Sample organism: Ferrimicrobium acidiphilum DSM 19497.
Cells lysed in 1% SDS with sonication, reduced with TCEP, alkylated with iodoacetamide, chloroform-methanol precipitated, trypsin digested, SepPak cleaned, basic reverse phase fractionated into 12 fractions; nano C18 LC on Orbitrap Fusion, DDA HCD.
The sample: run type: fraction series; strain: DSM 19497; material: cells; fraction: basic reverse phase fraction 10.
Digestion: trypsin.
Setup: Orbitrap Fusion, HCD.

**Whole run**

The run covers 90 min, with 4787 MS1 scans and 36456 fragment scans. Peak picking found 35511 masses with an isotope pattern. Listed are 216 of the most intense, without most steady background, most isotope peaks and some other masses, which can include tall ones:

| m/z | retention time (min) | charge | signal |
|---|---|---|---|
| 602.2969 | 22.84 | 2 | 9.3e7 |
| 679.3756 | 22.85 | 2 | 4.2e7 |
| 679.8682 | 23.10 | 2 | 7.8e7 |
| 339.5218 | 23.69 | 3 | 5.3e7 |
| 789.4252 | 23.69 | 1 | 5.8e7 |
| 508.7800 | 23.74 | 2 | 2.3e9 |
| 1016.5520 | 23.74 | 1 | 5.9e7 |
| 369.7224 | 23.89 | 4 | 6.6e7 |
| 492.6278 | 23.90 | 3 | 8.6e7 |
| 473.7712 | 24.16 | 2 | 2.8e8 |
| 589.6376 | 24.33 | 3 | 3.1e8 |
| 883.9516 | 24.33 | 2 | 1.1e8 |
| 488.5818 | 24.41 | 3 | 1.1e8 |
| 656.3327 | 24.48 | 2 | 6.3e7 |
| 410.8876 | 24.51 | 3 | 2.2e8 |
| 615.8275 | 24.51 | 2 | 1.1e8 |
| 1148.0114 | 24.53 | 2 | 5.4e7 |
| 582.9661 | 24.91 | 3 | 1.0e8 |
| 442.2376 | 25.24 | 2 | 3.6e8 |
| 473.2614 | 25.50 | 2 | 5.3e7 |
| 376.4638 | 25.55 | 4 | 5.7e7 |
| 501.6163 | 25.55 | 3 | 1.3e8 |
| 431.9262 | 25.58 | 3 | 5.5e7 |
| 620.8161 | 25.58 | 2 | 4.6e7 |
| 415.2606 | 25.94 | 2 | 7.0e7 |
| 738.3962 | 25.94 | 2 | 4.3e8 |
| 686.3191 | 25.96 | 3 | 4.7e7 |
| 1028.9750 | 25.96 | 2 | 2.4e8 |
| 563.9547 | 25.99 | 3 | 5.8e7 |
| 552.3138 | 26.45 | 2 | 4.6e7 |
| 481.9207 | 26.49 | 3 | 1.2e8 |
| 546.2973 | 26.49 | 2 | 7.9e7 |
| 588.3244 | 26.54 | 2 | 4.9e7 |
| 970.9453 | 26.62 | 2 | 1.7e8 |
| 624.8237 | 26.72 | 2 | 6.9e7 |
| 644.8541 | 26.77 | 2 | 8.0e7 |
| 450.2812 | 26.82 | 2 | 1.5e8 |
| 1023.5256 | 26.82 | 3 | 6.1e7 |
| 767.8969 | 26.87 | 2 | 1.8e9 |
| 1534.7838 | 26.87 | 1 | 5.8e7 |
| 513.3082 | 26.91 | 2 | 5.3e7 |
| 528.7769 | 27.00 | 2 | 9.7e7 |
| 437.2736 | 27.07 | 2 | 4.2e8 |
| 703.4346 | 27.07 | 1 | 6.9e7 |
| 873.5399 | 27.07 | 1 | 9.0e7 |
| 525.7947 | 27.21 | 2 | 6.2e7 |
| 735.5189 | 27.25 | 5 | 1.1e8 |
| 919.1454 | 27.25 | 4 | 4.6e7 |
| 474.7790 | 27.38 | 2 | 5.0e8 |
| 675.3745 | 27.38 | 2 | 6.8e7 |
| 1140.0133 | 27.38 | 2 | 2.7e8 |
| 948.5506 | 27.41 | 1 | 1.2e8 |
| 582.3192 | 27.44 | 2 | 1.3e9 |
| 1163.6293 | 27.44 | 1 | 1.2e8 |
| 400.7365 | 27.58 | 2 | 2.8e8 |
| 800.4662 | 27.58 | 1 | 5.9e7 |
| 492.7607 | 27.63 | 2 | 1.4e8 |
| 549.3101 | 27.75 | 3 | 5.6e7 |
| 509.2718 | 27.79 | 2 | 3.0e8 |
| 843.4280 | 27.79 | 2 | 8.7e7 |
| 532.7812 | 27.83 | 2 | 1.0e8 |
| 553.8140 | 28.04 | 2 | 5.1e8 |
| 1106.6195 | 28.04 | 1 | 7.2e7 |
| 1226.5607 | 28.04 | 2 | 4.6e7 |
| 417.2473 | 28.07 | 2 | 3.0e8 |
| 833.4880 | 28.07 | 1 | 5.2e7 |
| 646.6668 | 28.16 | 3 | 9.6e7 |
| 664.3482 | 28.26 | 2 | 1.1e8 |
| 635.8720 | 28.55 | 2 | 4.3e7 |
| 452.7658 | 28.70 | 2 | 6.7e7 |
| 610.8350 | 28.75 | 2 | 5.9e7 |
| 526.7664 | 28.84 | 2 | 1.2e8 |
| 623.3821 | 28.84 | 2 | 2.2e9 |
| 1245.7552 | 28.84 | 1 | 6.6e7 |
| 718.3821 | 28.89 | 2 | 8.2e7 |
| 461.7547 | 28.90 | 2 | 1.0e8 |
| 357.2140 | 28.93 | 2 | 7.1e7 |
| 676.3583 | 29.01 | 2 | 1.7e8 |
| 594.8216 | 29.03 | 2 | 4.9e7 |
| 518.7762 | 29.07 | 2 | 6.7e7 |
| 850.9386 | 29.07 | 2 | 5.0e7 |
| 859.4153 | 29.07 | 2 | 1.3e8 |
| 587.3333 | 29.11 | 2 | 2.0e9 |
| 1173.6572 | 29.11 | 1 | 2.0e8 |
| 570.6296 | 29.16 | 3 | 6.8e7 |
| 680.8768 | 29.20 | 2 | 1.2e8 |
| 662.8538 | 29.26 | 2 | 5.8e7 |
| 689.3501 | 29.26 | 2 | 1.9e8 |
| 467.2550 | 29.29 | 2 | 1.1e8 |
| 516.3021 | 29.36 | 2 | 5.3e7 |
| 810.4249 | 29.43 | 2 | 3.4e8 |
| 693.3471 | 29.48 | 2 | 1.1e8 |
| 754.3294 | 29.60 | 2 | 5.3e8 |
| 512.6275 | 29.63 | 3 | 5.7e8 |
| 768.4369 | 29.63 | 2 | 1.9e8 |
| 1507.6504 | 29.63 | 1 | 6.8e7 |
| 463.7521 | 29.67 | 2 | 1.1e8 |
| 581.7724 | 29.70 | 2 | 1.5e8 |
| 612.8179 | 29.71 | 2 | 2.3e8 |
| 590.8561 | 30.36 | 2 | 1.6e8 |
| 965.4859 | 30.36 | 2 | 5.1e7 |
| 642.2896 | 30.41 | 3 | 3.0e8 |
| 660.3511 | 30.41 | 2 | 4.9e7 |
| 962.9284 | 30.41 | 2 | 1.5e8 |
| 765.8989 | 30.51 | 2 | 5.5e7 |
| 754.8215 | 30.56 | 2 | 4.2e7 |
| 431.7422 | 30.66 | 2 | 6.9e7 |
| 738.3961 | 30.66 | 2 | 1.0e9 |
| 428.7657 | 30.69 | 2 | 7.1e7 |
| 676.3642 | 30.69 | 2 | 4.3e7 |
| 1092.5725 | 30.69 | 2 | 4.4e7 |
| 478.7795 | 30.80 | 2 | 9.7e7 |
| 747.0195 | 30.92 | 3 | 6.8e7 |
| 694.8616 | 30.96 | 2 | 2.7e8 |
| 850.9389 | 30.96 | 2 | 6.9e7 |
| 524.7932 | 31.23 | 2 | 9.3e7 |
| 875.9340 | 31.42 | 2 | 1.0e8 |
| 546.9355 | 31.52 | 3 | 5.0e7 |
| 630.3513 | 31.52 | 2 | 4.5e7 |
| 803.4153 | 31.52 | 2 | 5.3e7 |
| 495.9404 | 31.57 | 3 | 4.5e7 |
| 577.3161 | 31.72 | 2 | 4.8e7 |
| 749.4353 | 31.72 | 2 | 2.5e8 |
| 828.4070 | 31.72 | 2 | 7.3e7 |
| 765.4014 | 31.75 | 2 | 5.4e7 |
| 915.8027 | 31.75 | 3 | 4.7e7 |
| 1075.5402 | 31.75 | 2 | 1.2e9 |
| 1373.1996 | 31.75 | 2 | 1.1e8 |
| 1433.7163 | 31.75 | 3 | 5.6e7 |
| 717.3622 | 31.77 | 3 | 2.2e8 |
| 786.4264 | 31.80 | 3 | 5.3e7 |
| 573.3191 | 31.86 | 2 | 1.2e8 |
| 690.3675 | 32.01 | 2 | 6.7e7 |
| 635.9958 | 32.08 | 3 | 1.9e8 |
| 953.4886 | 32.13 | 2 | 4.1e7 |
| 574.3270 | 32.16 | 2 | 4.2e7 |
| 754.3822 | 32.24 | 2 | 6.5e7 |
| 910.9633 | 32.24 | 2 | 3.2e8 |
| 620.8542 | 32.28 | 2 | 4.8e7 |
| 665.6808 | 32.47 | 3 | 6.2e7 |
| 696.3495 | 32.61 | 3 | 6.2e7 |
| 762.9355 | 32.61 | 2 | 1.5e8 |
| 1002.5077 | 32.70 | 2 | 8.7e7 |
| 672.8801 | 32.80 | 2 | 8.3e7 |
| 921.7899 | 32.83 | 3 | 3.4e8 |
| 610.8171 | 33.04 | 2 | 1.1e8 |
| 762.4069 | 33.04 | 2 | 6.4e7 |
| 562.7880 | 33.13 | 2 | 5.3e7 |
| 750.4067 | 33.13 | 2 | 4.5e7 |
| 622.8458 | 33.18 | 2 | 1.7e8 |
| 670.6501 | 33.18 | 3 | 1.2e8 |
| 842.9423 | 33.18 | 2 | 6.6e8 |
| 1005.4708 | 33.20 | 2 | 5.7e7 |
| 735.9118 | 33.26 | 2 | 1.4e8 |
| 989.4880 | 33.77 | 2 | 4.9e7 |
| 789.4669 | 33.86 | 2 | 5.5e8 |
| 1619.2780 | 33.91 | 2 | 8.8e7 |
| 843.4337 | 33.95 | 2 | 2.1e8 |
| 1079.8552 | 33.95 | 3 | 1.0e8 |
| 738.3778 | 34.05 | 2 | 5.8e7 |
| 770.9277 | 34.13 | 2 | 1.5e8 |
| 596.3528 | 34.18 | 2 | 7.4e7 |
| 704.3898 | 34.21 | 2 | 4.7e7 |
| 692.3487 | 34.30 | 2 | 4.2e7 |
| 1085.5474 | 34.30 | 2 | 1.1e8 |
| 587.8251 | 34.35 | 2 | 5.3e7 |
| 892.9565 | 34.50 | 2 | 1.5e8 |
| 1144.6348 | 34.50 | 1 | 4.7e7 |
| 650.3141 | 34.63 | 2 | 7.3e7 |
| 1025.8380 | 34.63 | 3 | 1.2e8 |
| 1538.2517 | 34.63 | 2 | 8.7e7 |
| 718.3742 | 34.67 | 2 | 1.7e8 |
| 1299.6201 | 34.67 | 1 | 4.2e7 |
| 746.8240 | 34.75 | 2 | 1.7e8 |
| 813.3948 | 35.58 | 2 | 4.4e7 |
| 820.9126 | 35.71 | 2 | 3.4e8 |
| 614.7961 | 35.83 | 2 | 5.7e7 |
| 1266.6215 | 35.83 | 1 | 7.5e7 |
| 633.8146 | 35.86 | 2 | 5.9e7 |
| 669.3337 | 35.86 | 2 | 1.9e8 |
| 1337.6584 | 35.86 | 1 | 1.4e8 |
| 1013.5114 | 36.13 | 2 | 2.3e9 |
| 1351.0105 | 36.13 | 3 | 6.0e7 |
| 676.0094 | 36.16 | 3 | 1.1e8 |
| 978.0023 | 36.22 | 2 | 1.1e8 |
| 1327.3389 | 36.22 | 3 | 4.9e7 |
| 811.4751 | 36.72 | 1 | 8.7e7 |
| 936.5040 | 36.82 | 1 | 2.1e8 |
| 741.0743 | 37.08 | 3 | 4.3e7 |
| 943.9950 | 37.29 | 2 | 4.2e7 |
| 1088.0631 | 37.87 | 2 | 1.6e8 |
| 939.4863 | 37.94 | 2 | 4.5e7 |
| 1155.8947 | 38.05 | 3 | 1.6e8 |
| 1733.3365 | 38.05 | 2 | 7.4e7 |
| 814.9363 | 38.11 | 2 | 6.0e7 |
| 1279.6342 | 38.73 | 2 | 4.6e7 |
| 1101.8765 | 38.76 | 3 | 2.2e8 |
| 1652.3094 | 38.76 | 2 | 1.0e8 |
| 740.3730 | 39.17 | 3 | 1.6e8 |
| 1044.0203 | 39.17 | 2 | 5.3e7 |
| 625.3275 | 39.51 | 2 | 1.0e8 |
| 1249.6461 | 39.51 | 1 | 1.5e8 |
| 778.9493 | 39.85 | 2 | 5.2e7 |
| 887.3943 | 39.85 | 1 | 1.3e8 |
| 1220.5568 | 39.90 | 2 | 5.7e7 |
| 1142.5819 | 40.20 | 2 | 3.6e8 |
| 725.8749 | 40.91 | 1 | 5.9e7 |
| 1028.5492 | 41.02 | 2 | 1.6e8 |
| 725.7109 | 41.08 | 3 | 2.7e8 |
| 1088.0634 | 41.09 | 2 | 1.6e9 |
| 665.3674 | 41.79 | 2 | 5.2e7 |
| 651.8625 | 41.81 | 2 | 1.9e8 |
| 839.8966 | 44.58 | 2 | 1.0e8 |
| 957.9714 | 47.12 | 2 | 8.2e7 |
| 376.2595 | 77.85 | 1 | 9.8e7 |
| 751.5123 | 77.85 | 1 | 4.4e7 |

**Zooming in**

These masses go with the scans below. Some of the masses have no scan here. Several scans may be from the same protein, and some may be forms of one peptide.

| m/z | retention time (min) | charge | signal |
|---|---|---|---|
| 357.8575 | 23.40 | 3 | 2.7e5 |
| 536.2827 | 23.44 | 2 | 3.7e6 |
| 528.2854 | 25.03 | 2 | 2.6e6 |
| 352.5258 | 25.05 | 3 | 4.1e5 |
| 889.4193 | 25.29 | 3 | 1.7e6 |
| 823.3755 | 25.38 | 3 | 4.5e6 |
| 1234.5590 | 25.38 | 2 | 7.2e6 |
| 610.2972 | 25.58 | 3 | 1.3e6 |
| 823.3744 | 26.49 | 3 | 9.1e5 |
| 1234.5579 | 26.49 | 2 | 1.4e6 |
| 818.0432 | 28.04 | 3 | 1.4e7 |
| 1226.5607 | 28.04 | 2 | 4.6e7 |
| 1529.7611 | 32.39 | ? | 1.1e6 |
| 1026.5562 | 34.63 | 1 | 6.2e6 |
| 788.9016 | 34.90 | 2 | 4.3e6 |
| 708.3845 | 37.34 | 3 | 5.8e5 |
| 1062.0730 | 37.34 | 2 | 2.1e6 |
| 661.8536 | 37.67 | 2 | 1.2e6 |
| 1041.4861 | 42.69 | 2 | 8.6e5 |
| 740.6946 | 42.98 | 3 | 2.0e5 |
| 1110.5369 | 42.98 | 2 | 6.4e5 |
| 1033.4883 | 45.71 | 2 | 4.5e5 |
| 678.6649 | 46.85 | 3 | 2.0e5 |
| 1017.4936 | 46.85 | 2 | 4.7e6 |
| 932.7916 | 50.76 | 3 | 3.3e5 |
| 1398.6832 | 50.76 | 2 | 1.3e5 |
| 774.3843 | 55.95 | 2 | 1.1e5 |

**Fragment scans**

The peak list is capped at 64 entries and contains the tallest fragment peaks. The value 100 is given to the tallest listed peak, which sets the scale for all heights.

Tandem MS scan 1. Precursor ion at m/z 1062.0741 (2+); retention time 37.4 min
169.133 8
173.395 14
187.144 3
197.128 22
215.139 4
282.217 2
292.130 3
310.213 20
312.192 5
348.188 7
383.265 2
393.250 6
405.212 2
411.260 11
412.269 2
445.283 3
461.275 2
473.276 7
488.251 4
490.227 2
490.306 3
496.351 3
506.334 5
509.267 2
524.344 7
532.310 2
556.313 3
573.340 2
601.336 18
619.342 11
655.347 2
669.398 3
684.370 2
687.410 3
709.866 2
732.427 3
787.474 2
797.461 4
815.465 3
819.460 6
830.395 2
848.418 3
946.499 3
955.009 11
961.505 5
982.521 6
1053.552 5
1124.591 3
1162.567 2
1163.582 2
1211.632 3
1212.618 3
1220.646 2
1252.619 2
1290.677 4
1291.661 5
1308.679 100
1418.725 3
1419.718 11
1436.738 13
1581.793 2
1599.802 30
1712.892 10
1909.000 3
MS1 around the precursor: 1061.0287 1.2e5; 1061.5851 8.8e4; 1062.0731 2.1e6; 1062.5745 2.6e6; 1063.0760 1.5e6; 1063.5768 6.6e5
Explained peaks:
m/z 1308.68: y13
m/z 1599.80: y15
m/z 197.13: b2-H2O
m/z 310.21: internal-LPV
m/z 601.34: y6-H2O
m/z 1436.74: y14
m/z 1419.72: y14-NH3
m/z 411.26: b4
m/z 619.34: y6
m/z 955.01: y18²⁺
m/z 1712.89: y16
m/z 473.28: internal-PVIY
m/z 524.34: b5
m/z 348.19: y3
m/z 819.46: y8
m/z 393.25: b4-H2O
m/z 982.52: y9
m/z 1053.55: y10
m/z 506.33: b5-H2O
m/z 1291.66: y13-NH3
m/z 312.19: b3
m/z 215.14: b2
m/z 1290.68: y13-H2O
m/z 797.46: b7-H2O
m/z 815.47: b7
m/z 1211.63: y12
m/z 669.40: b6-H2O
m/z 1124.59: y11
m/z 496.35: a5
m/z 732.43: y7
m/z 187.14: a2
m/z 1418.73: y14-H2O
m/z 687.41: b6
m/z 1909.00: y18
m/z 292.13: internal-YQ
m/z 946.50: y18-NH3²⁺
m/z 405.21: internal-IYQ
m/z 1581.79: y15-H2O
m/z 490.23: internal-PSAAY
m/z 709.87: y14-H2O²⁺
m/z 383.27: a4
m/z 787.47: a7
m/z 532.31: y5
m/z 461.28: y4
Top hit: TLPVIYQPSAAYSISAISNK (prob. 0.99)
Source protein: Bacterial extracellular solute-binding protein (FEAC_09250, A0A0D8FVB3)

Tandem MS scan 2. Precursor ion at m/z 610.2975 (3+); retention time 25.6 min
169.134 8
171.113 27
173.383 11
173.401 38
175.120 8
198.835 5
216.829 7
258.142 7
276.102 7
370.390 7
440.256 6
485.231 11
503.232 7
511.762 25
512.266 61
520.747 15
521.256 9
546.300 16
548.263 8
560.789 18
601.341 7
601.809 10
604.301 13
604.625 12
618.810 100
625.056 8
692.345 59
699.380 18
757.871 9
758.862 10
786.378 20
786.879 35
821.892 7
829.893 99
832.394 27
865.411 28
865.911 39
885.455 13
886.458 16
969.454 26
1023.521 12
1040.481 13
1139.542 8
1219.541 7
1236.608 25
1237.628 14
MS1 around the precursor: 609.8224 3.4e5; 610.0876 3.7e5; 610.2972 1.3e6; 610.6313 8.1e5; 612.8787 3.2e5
Explained peaks:
m/z 618.81: y13²⁺
m/z 829.89: y17²⁺
m/z 692.35: y14²⁺
m/z 865.91: y18²⁺ M+1
m/z 786.88: y16²⁺ M+1
m/z 865.41: y18²⁺
m/z 832.39: y9
m/z 171.11: b2
m/z 969.45: y10
m/z 1236.61: y13
m/z 786.38: y16²⁺
m/z 546.30: y6
m/z 520.75: y11²⁺
m/z 1040.48: y11
m/z 604.30: prec-H2O³⁺
m/z 604.63: prec-NH3³⁺
m/z 485.23: y10²⁺
m/z 757.87: y15²⁺
m/z 1139.54: y12
m/z 175.12: y1
m/z 276.10: internal-SGM
m/z 258.14: b3
Top hit: VASGMFPVAHGNDGGGSIR (prob. 0.99)
Source protein: 6-aminohexanoate-cyclic-dimer hydrolase (nylA2, A0A0D8FW29)

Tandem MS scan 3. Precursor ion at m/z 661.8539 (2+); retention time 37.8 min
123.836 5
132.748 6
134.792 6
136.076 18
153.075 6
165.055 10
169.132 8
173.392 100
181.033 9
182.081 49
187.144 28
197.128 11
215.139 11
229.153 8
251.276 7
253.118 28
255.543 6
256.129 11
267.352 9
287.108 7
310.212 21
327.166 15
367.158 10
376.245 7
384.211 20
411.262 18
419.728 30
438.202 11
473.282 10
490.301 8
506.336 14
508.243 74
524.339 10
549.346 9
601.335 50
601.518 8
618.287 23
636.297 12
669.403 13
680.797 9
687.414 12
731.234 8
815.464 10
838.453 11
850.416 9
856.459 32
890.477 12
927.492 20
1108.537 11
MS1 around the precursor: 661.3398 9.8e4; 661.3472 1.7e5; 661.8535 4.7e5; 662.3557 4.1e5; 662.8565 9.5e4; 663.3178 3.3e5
Compared with scan 1, this peptide measures about 800.44 Da lighter. The peaks in common include that scan's b2, b4, b5, b6 and b7. Moved by the same mass: scan 1's y9 to 182.08 (y1 here), y10 to 253.12 (y2 here), y13 to 508.24 (y5 here), y14 to 636.30 (y6 here).
Explained peaks:
m/z 508.24: y5
m/z 601.34: internal-PVIYQ
m/z 182.08: y1
m/z 253.12: y2
m/z 187.14: a2
m/z 618.29: y6-H2O
m/z 310.21: internal-LPV
m/z 411.26: b4
m/z 136.08: immonium Y
m/z 327.17: internal-PSAA
m/z 506.34: b5-H2O
m/z 669.40: b6-H2O
m/z 636.30: y6
m/z 687.41: b6
m/z 215.14: b2
m/z 256.13: internal-PSA
m/z 197.13: b2-H2O
m/z 815.46: b7
m/z 524.34: b5
Top hit: TLPVIYQPSAAY (prob. 0.99)
Source protein: Bacterial extracellular solute-binding protein (FEAC_09250, A0A0D8FVB3)

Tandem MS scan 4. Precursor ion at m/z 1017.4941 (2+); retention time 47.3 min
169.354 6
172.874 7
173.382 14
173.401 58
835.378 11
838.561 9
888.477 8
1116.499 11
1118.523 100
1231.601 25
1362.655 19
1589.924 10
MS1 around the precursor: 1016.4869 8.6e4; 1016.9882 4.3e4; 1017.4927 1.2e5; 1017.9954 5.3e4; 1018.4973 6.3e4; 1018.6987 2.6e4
Explained peaks:
m/z 1118.52: y11
m/z 1231.60: y12
m/z 1362.66: y13
m/z 835.38: y8
Top hit: LFFTYMLPSVGSWSAGDR (prob. 0.60)
Source protein: Septum formation-related domain-containing protein (FEAC_27440, A0A0D8FRB0), if the peptide is right

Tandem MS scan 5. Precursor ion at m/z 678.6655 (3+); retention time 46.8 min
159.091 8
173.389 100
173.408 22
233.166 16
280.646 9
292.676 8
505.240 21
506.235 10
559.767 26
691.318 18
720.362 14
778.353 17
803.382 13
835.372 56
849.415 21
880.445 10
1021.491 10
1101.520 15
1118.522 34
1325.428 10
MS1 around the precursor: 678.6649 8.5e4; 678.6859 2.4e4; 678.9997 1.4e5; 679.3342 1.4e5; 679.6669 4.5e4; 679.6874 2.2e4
Explained peaks:
m/z 835.37: y8
m/z 1118.52: y11
m/z 559.77: y11²⁺
m/z 505.24: y5
m/z 691.32: y6
m/z 778.35: y7
m/z 233.17: a2
m/z 803.38: b6
m/z 159.09: immonium W
Top hit: LFFTYMLPSVGSWSAGDR (prob. 0.90)
Source protein: Septum formation-related domain-containing protein (FEAC_27440, A0A0D8FRB0)

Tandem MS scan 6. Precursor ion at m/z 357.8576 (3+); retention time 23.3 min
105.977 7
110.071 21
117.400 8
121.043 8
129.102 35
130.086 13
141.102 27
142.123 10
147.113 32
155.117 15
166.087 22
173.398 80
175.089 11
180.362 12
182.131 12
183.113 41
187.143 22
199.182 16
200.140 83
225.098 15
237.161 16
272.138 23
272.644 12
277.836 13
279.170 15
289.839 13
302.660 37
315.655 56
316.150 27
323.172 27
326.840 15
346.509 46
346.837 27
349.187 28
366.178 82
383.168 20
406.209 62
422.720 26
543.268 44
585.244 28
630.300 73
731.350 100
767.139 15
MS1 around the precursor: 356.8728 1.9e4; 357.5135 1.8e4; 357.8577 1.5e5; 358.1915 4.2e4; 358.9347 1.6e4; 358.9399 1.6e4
Explained peaks:
m/z 731.35: y6
m/z 200.14: a2
m/z 366.18: y6²⁺
m/z 630.30: y5
m/z 406.21: y3
m/z 315.66: y5²⁺
m/z 543.27: y4
m/z 129.10: y1-H2O
m/z 147.11: y1
m/z 349.19: y2
m/z 422.72: y7²⁺
m/z 272.14: y4²⁺
m/z 110.07: immonium H
m/z 383.17: internal-TSHG
m/z 225.10: internal-SH
m/z 130.09: y1-NH3
Top hit: NLLTSHGW[Oxidation]K (prob. 0.90)
Source protein: Bacterial extracellular solute-binding protein (FEAC_09250, A0A0D8FVB3)

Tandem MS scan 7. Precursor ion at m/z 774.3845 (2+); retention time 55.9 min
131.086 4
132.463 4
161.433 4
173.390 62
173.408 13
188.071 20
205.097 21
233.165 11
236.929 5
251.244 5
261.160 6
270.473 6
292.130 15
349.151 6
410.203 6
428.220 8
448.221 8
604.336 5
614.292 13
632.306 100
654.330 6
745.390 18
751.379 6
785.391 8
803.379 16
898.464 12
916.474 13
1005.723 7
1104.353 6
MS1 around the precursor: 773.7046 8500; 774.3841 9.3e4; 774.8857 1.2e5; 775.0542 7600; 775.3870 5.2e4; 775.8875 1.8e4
Relative to scan 5, the neutral mass is about 486.22 Da lighter. Shared peaks include that scan's b6. Shifted by that mass: that scan's y6 to 205.10 (y1 here), y7 to 292.13 (y2 here), y8 to 349.15 (y3 here), y11 to 632.31 (y6 here).
Explained peaks:
m/z 632.31: y6
m/z 205.10: y1
m/z 745.39: y7
m/z 803.38: b6
m/z 292.13: y2
m/z 916.47: b7
m/z 614.29: y6-H2O
m/z 898.46: b7-H2O
m/z 233.17: a2
m/z 448.22: y4
m/z 261.16: b2
m/z 654.33: b5-H2O
m/z 349.15: y3
Top hit: LFFTYMLPSVGSW (prob. 0.99)
Source protein: Septum formation-related domain-containing protein (FEAC_27440, A0A0D8FRB0)

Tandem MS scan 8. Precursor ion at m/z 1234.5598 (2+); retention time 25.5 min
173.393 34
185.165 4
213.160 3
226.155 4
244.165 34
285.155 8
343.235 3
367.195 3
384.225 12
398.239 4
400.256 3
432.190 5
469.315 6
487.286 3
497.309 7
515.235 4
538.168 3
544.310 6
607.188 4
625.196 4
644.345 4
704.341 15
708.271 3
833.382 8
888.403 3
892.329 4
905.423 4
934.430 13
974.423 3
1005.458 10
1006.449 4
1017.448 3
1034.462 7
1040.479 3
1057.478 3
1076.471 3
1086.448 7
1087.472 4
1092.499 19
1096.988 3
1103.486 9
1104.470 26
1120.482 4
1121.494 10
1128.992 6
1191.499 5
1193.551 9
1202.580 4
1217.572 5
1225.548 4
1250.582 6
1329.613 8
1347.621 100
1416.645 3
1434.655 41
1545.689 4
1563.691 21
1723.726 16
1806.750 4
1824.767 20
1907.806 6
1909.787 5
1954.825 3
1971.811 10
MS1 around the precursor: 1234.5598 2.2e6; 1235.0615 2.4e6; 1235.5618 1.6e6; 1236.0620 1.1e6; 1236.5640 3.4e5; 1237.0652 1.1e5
Explained peaks:
m/z 1347.62: y14
m/z 1434.66: y15
m/z 244.17: y2
m/z 1104.47: b10-NH3
m/z 1563.69: y16
m/z 1824.77: y18
m/z 1092.50: y11
m/z 1723.73: y17
m/z 704.34: y7
m/z 934.43: y9
m/z 384.23: b4
m/z 1121.49: b10
m/z 1005.46: y10
m/z 1971.81: y19
m/z 1103.49: b10-H2O
m/z 1193.55: y12
m/z 1329.61: y14-H2O
m/z 285.16: internal-NGI
m/z 833.38: y8
m/z 497.31: b5
m/z 1034.46: b9
m/z 1907.81: y19-CH4SO
m/z 544.31: y6
m/z 469.32: a5
m/z 432.19: internal-NGIM[Oxidation]
m/z 1806.75: y18-H2O
m/z 1225.55: prec-H2O²⁺
m/z 644.35: b6
m/z 905.42: b8
m/z 1545.69: y16-H2O
m/z 185.17: a2
m/z 226.16: y2-H2O
m/z 1416.65: y15-H2O
m/z 213.16: b2
m/z 888.40: b8-NH3
m/z 1017.45: b9-NH3
m/z 343.24: y3
m/z 487.29: y5
m/z 400.26: y4
m/z 367.20: b4-NH3
Top hit: IVNGIM[Oxidation]TC[Carbamidomethyl]ESPGTSATEC[Carbamidomethyl]GSGVPK (prob. 0.99)
Source protein: Bacterial extracellular solute-binding protein (FEAC_09250, A0A0D8FVB3)

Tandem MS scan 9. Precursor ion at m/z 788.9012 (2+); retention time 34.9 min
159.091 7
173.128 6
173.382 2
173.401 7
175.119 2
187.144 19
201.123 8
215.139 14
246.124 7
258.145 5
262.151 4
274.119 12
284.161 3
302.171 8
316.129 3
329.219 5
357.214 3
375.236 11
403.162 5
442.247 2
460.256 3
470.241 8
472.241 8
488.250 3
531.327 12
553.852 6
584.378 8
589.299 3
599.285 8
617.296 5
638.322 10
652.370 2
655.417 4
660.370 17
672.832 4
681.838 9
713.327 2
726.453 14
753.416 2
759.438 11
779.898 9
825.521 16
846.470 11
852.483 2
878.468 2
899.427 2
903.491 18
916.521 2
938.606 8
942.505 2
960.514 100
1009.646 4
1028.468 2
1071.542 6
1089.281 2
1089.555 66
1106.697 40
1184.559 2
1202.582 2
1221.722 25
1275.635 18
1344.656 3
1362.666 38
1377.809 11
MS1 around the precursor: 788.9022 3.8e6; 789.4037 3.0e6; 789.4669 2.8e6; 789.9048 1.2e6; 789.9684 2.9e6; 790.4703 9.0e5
Explained peaks:
m/z 960.51: y10
m/z 1089.56: y11
m/z 1362.67: y13
m/z 187.14: a2
m/z 1275.64: y12
m/z 903.49: y9
m/z 660.37: y6
m/z 215.14: b2
m/z 274.12: internal-SW
m/z 531.33: y5
m/z 759.44: y7
m/z 375.24: y3
m/z 846.47: y8
m/z 638.32: y12²⁺
m/z 779.90: prec-H2O²⁺
m/z 681.84: y13²⁺
m/z 470.24: b4-H2O
m/z 599.29: b5-H2O
m/z 302.17: b3
m/z 159.09: immonium W
m/z 246.12: internal-SW-CO
m/z 1071.54: y11-H2O
m/z 403.16: internal-SWE
m/z 617.30: b5
m/z 262.15: y2
m/z 672.83: y13-H2O²⁺
m/z 1344.66: y13-H2O
m/z 316.13: internal-WE
m/z 460.26: a4
m/z 589.30: a5
m/z 488.25: b4
m/z 284.16: b3-H2O
m/z 899.43: b9-H2O
m/z 175.12: y1
m/z 942.51: y10-H2O
m/z 1028.47: b10-H2O
m/z 713.33: b7-H2O
m/z 1184.56: b12-H2O
m/z 1202.58: b12
Top hit: TLSWEGGSVEGVLSR (prob. 0.99)
Source protein: 6-aminohexanoate-cyclic-dimer hydrolase (nylA2, A0A0D8FW29)
Probable second peptide in the scan: TVGVDPALVAAPQVIK, charge 2, m/z 789.47; its peaks: b2 201.12, b3 258.15, b4 357.21, b5 472.24, y5 584.38, y6 655.42, y7 726.45, b8 753.42, y8 825.52, b9 852.48, y9 938.61, y10 1009.65, y11 1106.70, y12 1221.72, y14 1377.81

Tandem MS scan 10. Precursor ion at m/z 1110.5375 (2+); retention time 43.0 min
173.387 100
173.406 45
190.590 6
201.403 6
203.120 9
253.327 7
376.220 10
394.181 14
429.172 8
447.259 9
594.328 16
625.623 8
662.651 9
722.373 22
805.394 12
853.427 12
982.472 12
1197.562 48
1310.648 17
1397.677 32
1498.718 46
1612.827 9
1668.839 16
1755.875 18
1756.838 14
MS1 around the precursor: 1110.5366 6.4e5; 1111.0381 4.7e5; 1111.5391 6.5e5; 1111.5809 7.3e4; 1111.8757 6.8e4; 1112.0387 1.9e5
Explained peaks:
m/z 1197.56: y12
m/z 1498.72: b14
m/z 1397.68: y14
m/z 1755.88: y18
m/z 1310.65: y13
m/z 594.33: y6
m/z 1668.84: y17
m/z 394.18: b3
m/z 982.47: y10
m/z 853.43: y9
m/z 805.39: b8-H2O
m/z 376.22: y4
m/z 203.12: a2
m/z 447.26: y5
Top hit: MVYASGLTSLSQEMGAFASAAK (prob. 0.99)
Source protein: Bacterial extracellular solute-binding protein (FEAC_09250, A0A0D8FVB3)

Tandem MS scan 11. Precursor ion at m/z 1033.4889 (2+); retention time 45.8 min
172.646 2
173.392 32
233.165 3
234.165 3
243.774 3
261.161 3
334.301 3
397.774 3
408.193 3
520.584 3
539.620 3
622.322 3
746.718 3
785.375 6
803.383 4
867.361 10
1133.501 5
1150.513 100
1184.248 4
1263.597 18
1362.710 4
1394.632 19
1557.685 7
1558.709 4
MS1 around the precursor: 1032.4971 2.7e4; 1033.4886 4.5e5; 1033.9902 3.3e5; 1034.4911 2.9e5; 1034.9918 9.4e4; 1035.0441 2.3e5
Explained peaks:
m/z 1150.51: y11
m/z 1394.63: y13
m/z 1263.60: y12
m/z 867.36: y8
m/z 1557.69: y14
m/z 785.38: b6-H2O
m/z 1133.50: y11-NH3
m/z 803.38: b6
m/z 233.17: a2
m/z 408.19: internal-YML
m/z 261.16: b2
Top hit: LFFTYMLPSVGSW[Dioxidation]SAGDR (prob. 0.35)
Source protein: Septum formation-related domain-containing protein (FEAC_27440, A0A0D8FRB0), if the peptide is right

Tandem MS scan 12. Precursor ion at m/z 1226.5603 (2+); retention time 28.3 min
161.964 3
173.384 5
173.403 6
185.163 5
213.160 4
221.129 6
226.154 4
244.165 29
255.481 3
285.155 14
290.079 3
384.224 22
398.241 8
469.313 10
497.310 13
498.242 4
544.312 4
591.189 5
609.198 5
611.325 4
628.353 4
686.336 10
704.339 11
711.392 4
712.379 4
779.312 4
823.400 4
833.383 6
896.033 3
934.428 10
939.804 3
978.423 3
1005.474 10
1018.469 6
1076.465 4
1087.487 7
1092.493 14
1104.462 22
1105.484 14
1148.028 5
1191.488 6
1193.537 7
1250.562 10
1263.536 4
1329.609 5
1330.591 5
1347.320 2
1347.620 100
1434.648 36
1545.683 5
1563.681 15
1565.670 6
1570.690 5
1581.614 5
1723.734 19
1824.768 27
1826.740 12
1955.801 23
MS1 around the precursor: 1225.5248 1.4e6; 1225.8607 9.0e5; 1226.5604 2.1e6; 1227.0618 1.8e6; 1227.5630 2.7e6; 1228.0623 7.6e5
Against scan 8, this peptide measures about 16.00 Da lighter. Shared peaks include that scan's y10, y11, y12, y14, y15, y16, y17 and y18. Moved by the same mass: that scan's b6 to 628.35, b9 to 1018.47, b10 to 1105.48, y19 to 1955.80.
Explained peaks:
m/z 1347.62: y14
m/z 1434.65: y15
m/z 244.17: y2
m/z 1824.77: y18
m/z 1955.80: y19
m/z 384.22: b4
m/z 1723.73: y17
m/z 1563.68: y16
m/z 285.16: internal-NGI
m/z 1092.49: y11
m/z 1105.48: b10
m/z 497.31: b5
m/z 704.34: y7
m/z 686.34: y7-H2O
m/z 469.31: a5
m/z 1250.56: y13
m/z 934.43: y9
m/z 1005.47: y10
m/z 1087.49: b10-H2O
m/z 1193.54: y12
m/z 833.38: y8
m/z 1018.47: b9
m/z 1329.61: y14-H2O
m/z 1545.68: y16-H2O
m/z 185.16: a2
m/z 1330.59: y14-NH3
m/z 226.15: y2-H2O
m/z 213.16: b2
m/z 712.38: b7-NH3
m/z 628.35: b6
m/z 611.33: b6-NH3
m/z 544.31: y6
m/z 711.39: b7-H2O
m/z 978.42: y19²⁺
m/z 290.08: internal-C[Carbamidomethyl]E
Top hit: IVNGIMTC[Carbamidomethyl]ESPGTSATEC[Carbamidomethyl]GSGVPK (prob. 0.99)
Source protein: Bacterial extracellular solute-binding protein (FEAC_09250, A0A0D8FVB3)

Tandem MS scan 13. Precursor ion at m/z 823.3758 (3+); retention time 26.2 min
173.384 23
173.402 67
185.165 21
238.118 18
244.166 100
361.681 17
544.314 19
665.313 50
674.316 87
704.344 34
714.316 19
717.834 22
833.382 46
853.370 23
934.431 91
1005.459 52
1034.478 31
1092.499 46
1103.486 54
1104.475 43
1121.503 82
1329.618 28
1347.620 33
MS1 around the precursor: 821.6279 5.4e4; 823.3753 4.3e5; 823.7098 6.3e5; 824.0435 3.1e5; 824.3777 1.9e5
The same neutral mass as scan 8, in a different charge state. The peaks in common include that scan's y2, y6, y7, y8, y9, y10, y11 and y14.
Explained peaks:
m/z 244.17: y2
m/z 934.43: y9
m/z 674.32: y14²⁺
m/z 1121.50: b10
m/z 1103.49: b10-H2O
m/z 1005.46: y10
m/z 665.31: y14-H2O²⁺
m/z 833.38: y8
m/z 1092.50: y11
m/z 1104.48: b10-NH3
m/z 704.34: y7
m/z 1347.62: y14
m/z 1034.48: b9
m/z 1329.62: y14-H2O
m/z 853.37: y17-H2O²⁺
m/z 717.83: y15²⁺
m/z 185.17: a2
m/z 544.31: y6
Top hit: IVNGIM[Oxidation]TC[Carbamidomethyl]ESPGTSATEC[Carbamidomethyl]GSGVPK (prob. 0.90)
Source protein: Bacterial extracellular solute-binding protein (FEAC_09250, A0A0D8FVB3)

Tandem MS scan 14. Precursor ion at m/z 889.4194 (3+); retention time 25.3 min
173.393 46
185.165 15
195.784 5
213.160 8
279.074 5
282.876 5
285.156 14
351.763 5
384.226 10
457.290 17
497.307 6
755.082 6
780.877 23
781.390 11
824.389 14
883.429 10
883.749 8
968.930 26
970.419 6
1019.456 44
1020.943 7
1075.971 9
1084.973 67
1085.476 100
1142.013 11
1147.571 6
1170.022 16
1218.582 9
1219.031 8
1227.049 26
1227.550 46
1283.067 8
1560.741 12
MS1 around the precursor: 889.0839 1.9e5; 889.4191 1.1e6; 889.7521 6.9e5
Explained peaks:
m/z 1085.48: y21²⁺ M+1
m/z 1084.97: y21²⁺
m/z 1227.55: y24²⁺ M+1
m/z 1019.46: y20²⁺
m/z 968.93: y19²⁺
m/z 1227.05: y24²⁺
m/z 780.88: y16²⁺
m/z 457.29: y4
m/z 1170.02: y23²⁺
m/z 185.17: a2
m/z 824.39: y17²⁺
m/z 285.16: internal-NGI
m/z 1560.74: y16
m/z 384.23: b4
m/z 1075.97: y21-H2O²⁺
m/z 1218.58: y12
m/z 213.16: b2
m/z 497.31: b5
m/z 1147.57: y11
Top hit: IVNGIMTC[Carbamidomethyl]ESPGTSATEC[Carbamidomethyl]GSGVPKGR as its M+1 isotope (prob. 0.90)
Source protein: Bacterial extracellular solute-binding protein (FEAC_09250, A0A0D8FVB3)

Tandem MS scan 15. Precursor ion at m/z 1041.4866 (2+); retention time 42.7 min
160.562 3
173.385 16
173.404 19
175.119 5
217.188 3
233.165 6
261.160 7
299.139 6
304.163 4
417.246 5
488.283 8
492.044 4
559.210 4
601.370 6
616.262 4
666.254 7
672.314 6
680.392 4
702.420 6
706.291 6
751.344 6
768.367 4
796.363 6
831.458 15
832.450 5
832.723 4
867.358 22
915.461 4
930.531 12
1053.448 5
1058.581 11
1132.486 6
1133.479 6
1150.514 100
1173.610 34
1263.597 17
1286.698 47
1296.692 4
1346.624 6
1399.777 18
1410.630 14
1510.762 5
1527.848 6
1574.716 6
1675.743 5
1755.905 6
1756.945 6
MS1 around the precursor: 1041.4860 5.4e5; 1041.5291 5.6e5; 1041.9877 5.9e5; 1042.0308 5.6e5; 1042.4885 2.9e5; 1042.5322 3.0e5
Explained peaks:
m/z 1150.51: y11
m/z 867.36: y8
m/z 1263.60: y12
m/z 1410.63: y13
m/z 261.16: b2
m/z 1133.48: y11-NH3
m/z 233.17: a2
m/z 175.12: y1
Top hit: LFFTYM[Oxidation]LPSVGSW[Dioxidation]SAGDR (prob. 0.35)
Source protein: Septum formation-related domain-containing protein (FEAC_27440, A0A0D8FRB0), if the peptide is right

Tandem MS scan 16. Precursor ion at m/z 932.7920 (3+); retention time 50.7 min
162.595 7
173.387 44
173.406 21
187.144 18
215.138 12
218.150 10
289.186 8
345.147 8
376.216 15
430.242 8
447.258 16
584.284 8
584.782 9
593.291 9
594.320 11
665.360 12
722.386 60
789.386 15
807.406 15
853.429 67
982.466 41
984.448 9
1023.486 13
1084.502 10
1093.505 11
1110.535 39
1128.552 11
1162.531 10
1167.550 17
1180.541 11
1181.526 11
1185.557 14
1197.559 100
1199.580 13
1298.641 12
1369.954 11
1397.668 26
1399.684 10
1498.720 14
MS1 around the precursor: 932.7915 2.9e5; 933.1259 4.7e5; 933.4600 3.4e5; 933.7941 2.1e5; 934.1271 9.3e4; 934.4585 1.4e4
Against scan 10, the neutral mass is about 576.29 Da heavier. Recurring here: scan 10's y4, y5, y6, y9, y10, y12 and y14.
Explained peaks:
m/z 1197.56: y12
m/z 853.43: y9
m/z 722.39: y8
m/z 982.47: y10
m/z 1110.54: y11
m/z 1397.67: y14
m/z 187.14: a2
m/z 1167.55: y23²⁺
m/z 447.26: y5
m/z 376.22: y4
m/z 789.39: b7-H2O
m/z 807.41: b7
m/z 1185.56: b11
m/z 1498.72: y15
m/z 1023.49: b9-H2O
m/z 1298.64: b12
m/z 215.14: b2
m/z 665.36: y7
m/z 594.32: y6
m/z 1093.51: y11-NH3
m/z 1128.55: b10
m/z 1180.54: y12-NH3
m/z 218.15: y2
m/z 1399.68: b13
m/z 289.19: y3
Top hit: TLTFNMVYASGLTSLSQEMGAFASAAK (prob. 0.99)
Source protein: Bacterial extracellular solute-binding protein (FEAC_09250, A0A0D8FVB3)

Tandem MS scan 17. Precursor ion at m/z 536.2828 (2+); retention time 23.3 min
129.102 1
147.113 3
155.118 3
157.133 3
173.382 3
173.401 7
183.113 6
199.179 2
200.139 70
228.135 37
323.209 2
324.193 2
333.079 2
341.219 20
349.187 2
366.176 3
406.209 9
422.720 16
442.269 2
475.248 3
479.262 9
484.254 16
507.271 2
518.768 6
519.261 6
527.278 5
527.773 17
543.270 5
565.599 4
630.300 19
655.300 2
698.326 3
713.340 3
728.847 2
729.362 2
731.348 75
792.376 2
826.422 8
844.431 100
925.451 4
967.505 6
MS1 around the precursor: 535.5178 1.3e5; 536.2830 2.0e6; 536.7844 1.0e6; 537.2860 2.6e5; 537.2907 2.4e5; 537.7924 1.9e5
The same neutral mass as scan 6, at another charge and at about the same time. Recurring here: scan 6's y1, y2, y3, y4, y5, y6, y6²⁺ and y7²⁺.
Explained peaks:
m/z 844.43: y7
m/z 731.35: y6
m/z 200.14: a2
m/z 228.14: b2
m/z 341.22: b3
m/z 630.30: y5
m/z 527.77: prec-NH3²⁺
m/z 422.72: y7²⁺
m/z 479.26: y8²⁺
m/z 406.21: y3
m/z 826.42: y7-H2O
m/z 527.28: prec-H2O²⁺
m/z 543.27: y4
m/z 925.45: b8
m/z 713.34: y6-H2O
m/z 147.11: y1
m/z 366.18: y6²⁺
m/z 442.27: b4
m/z 323.21: b3-H2O
m/z 349.19: y2
m/z 324.19: b3-NH3
m/z 129.10: y1-H2O
Top hit: NLLTSHGW[Oxidation]K (prob. 0.90)
Source protein: Bacterial extracellular solute-binding protein (FEAC_09250, A0A0D8FVB3)

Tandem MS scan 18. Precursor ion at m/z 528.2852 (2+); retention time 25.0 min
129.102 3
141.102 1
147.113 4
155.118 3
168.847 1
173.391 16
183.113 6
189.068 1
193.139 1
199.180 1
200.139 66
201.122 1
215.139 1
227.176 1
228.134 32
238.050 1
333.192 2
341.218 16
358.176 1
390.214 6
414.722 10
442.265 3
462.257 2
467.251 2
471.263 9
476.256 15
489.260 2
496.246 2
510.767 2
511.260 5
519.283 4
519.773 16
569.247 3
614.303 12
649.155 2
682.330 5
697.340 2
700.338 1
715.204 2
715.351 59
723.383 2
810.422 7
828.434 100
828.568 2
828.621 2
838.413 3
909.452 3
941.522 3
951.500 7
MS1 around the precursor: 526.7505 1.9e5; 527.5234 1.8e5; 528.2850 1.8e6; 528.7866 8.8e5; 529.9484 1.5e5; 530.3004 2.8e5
Against scan 6, the neutral mass is about 16.00 Da lighter. Shared peaks include that scan's y1. Moved by the same mass, divided by the ion's charge: scan 6's y2 to 333.19, y3 to 390.21, y5 to 614.30, y6 to 715.35, y6²⁺ to 358.18.
Explained peaks:
m/z 828.43: y7
m/z 200.14: a2
m/z 715.35: y6
m/z 228.13: b2
m/z 519.77: prec-NH3²⁺
m/z 341.22: b3
m/z 614.30: y5
m/z 414.72: y7²⁺
m/z 471.26: y8²⁺
m/z 810.42: y7-H2O
m/z 390.21: y3
m/z 147.11: y1
m/z 519.28: prec-H2O²⁺
m/z 909.45: b8
m/z 941.52: y8
m/z 129.10: y1-H2O
m/z 442.27: b4
m/z 462.26: y8-H2O²⁺
m/z 697.34: y6-H2O
m/z 723.38: b7
m/z 333.19: y2
m/z 215.14: internal-LT
m/z 199.18: internal-LL-CO
m/z 358.18: y6²⁺
m/z 227.18: internal-LL
Top hit: NLLTSHGWK (prob. 0.99)
Source protein: Bacterial extracellular solute-binding protein (FEAC_09250, A0A0D8FVB3)

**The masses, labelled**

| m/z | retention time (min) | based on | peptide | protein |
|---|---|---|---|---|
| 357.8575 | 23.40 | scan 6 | NLLTSHGW[Oxidation]K | Bacterial extracellular solute-binding protein (A0A0D8FVB3) |
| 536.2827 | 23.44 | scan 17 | NLLTSHGW[Oxidation]K | Bacterial extracellular solute-binding protein (A0A0D8FVB3) |
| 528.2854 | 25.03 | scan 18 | NLLTSHGWK | Bacterial extracellular solute-binding protein (A0A0D8FVB3) |
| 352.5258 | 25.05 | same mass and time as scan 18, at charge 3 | NLLTSHGWK | Bacterial extracellular solute-binding protein (A0A0D8FVB3) |
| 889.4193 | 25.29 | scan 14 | IVNGIMTC[Carbamidomethyl]ESPGTSATEC[Carbamidomethyl]GSGVPKGR as its M+1 isotope | Bacterial extracellular solute-binding protein (A0A0D8FVB3) |
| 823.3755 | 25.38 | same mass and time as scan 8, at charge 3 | IVNGIM[Oxidation]TC[Carbamidomethyl]ESPGTSATEC[Carbamidomethyl]GSGVPK | Bacterial extracellular solute-binding protein (A0A0D8FVB3) |
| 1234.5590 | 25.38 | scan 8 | IVNGIM[Oxidation]TC[Carbamidomethyl]ESPGTSATEC[Carbamidomethyl]GSGVPK | Bacterial extracellular solute-binding protein (A0A0D8FVB3) |
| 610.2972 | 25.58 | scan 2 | VASGMFPVAHGNDGGGSIR | nylA2 |
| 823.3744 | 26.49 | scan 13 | IVNGIM[Oxidation]TC[Carbamidomethyl]ESPGTSATEC[Carbamidomethyl]GSGVPK | Bacterial extracellular solute-binding protein (A0A0D8FVB3) |
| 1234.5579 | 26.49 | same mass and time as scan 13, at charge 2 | IVNGIM[Oxidation]TC[Carbamidomethyl]ESPGTSATEC[Carbamidomethyl]GSGVPK | Bacterial extracellular solute-binding protein (A0A0D8FVB3) |
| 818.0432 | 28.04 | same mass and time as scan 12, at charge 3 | IVNGIMTC[Carbamidomethyl]ESPGTSATEC[Carbamidomethyl]GSGVPK | Bacterial extracellular solute-binding protein (A0A0D8FVB3) |
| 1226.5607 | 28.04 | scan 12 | IVNGIMTC[Carbamidomethyl]ESPGTSATEC[Carbamidomethyl]GSGVPK | Bacterial extracellular solute-binding protein (A0A0D8FVB3) |
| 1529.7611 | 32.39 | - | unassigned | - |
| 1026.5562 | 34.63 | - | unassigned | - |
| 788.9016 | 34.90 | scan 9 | TLSWEGGSVEGVLSR | nylA2 |
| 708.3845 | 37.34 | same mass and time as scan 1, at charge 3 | TLPVIYQPSAAYSISAISNK | Bacterial extracellular solute-binding protein (A0A0D8FVB3) |
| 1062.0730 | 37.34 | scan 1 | TLPVIYQPSAAYSISAISNK | Bacterial extracellular solute-binding protein (A0A0D8FVB3) |
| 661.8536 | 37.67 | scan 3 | TLPVIYQPSAAY | Bacterial extracellular solute-binding protein (A0A0D8FVB3) |
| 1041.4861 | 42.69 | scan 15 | LFFTYM[Oxidation]LPSVGSW[Dioxidation]SAGDR (only a guess) | Septum formation-related domain-containing protein (A0A0D8FRB0), if the peptide is right |
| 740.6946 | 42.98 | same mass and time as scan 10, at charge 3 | MVYASGLTSLSQEMGAFASAAK | Bacterial extracellular solute-binding protein (A0A0D8FVB3) |
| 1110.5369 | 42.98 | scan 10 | MVYASGLTSLSQEMGAFASAAK | Bacterial extracellular solute-binding protein (A0A0D8FVB3) |
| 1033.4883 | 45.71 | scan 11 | LFFTYMLPSVGSW[Dioxidation]SAGDR (only a guess) | Septum formation-related domain-containing protein (A0A0D8FRB0), if the peptide is right |
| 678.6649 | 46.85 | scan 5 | LFFTYMLPSVGSWSAGDR | Septum formation-related domain-containing protein (A0A0D8FRB0) |
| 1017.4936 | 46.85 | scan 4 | LFFTYMLPSVGSWSAGDR (uncertain) | Septum formation-related domain-containing protein (A0A0D8FRB0), if the peptide is right |
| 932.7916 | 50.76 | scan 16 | TLTFNMVYASGLTSLSQEMGAFASAAK | Bacterial extracellular solute-binding protein (A0A0D8FVB3) |
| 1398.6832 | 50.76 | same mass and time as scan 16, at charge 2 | TLTFNMVYASGLTSLSQEMGAFASAAK | Bacterial extracellular solute-binding protein (A0A0D8FVB3) |
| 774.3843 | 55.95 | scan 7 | LFFTYMLPSVGSW | Septum formation-related domain-containing protein (A0A0D8FRB0) |

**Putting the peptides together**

- Scans 1, 3, 6, 8, 10, 12, 13, 14, 16, 17 and 18: 7 peptides of Bacterial extracellular solute-binding protein (FEAC_09250, A0A0D8FVB3). These scans cover residues 412-473 and 572-591 of its 612 residues.
- Scans 2 and 9: 2 peptides of 6-aminohexanoate-cyclic-dimer hydrolase (nylA2, A0A0D8FW29). These scans cover residues 252-270 and 292-306 of its 559 residues.
- Scans 5 and 7: 2 peptides of Septum formation-related domain-containing protein (FEAC_27440, A0A0D8FRB0). These scans cover residues 123-140 of its 162 residues. Scans 4, 11 and 15 may belong here too.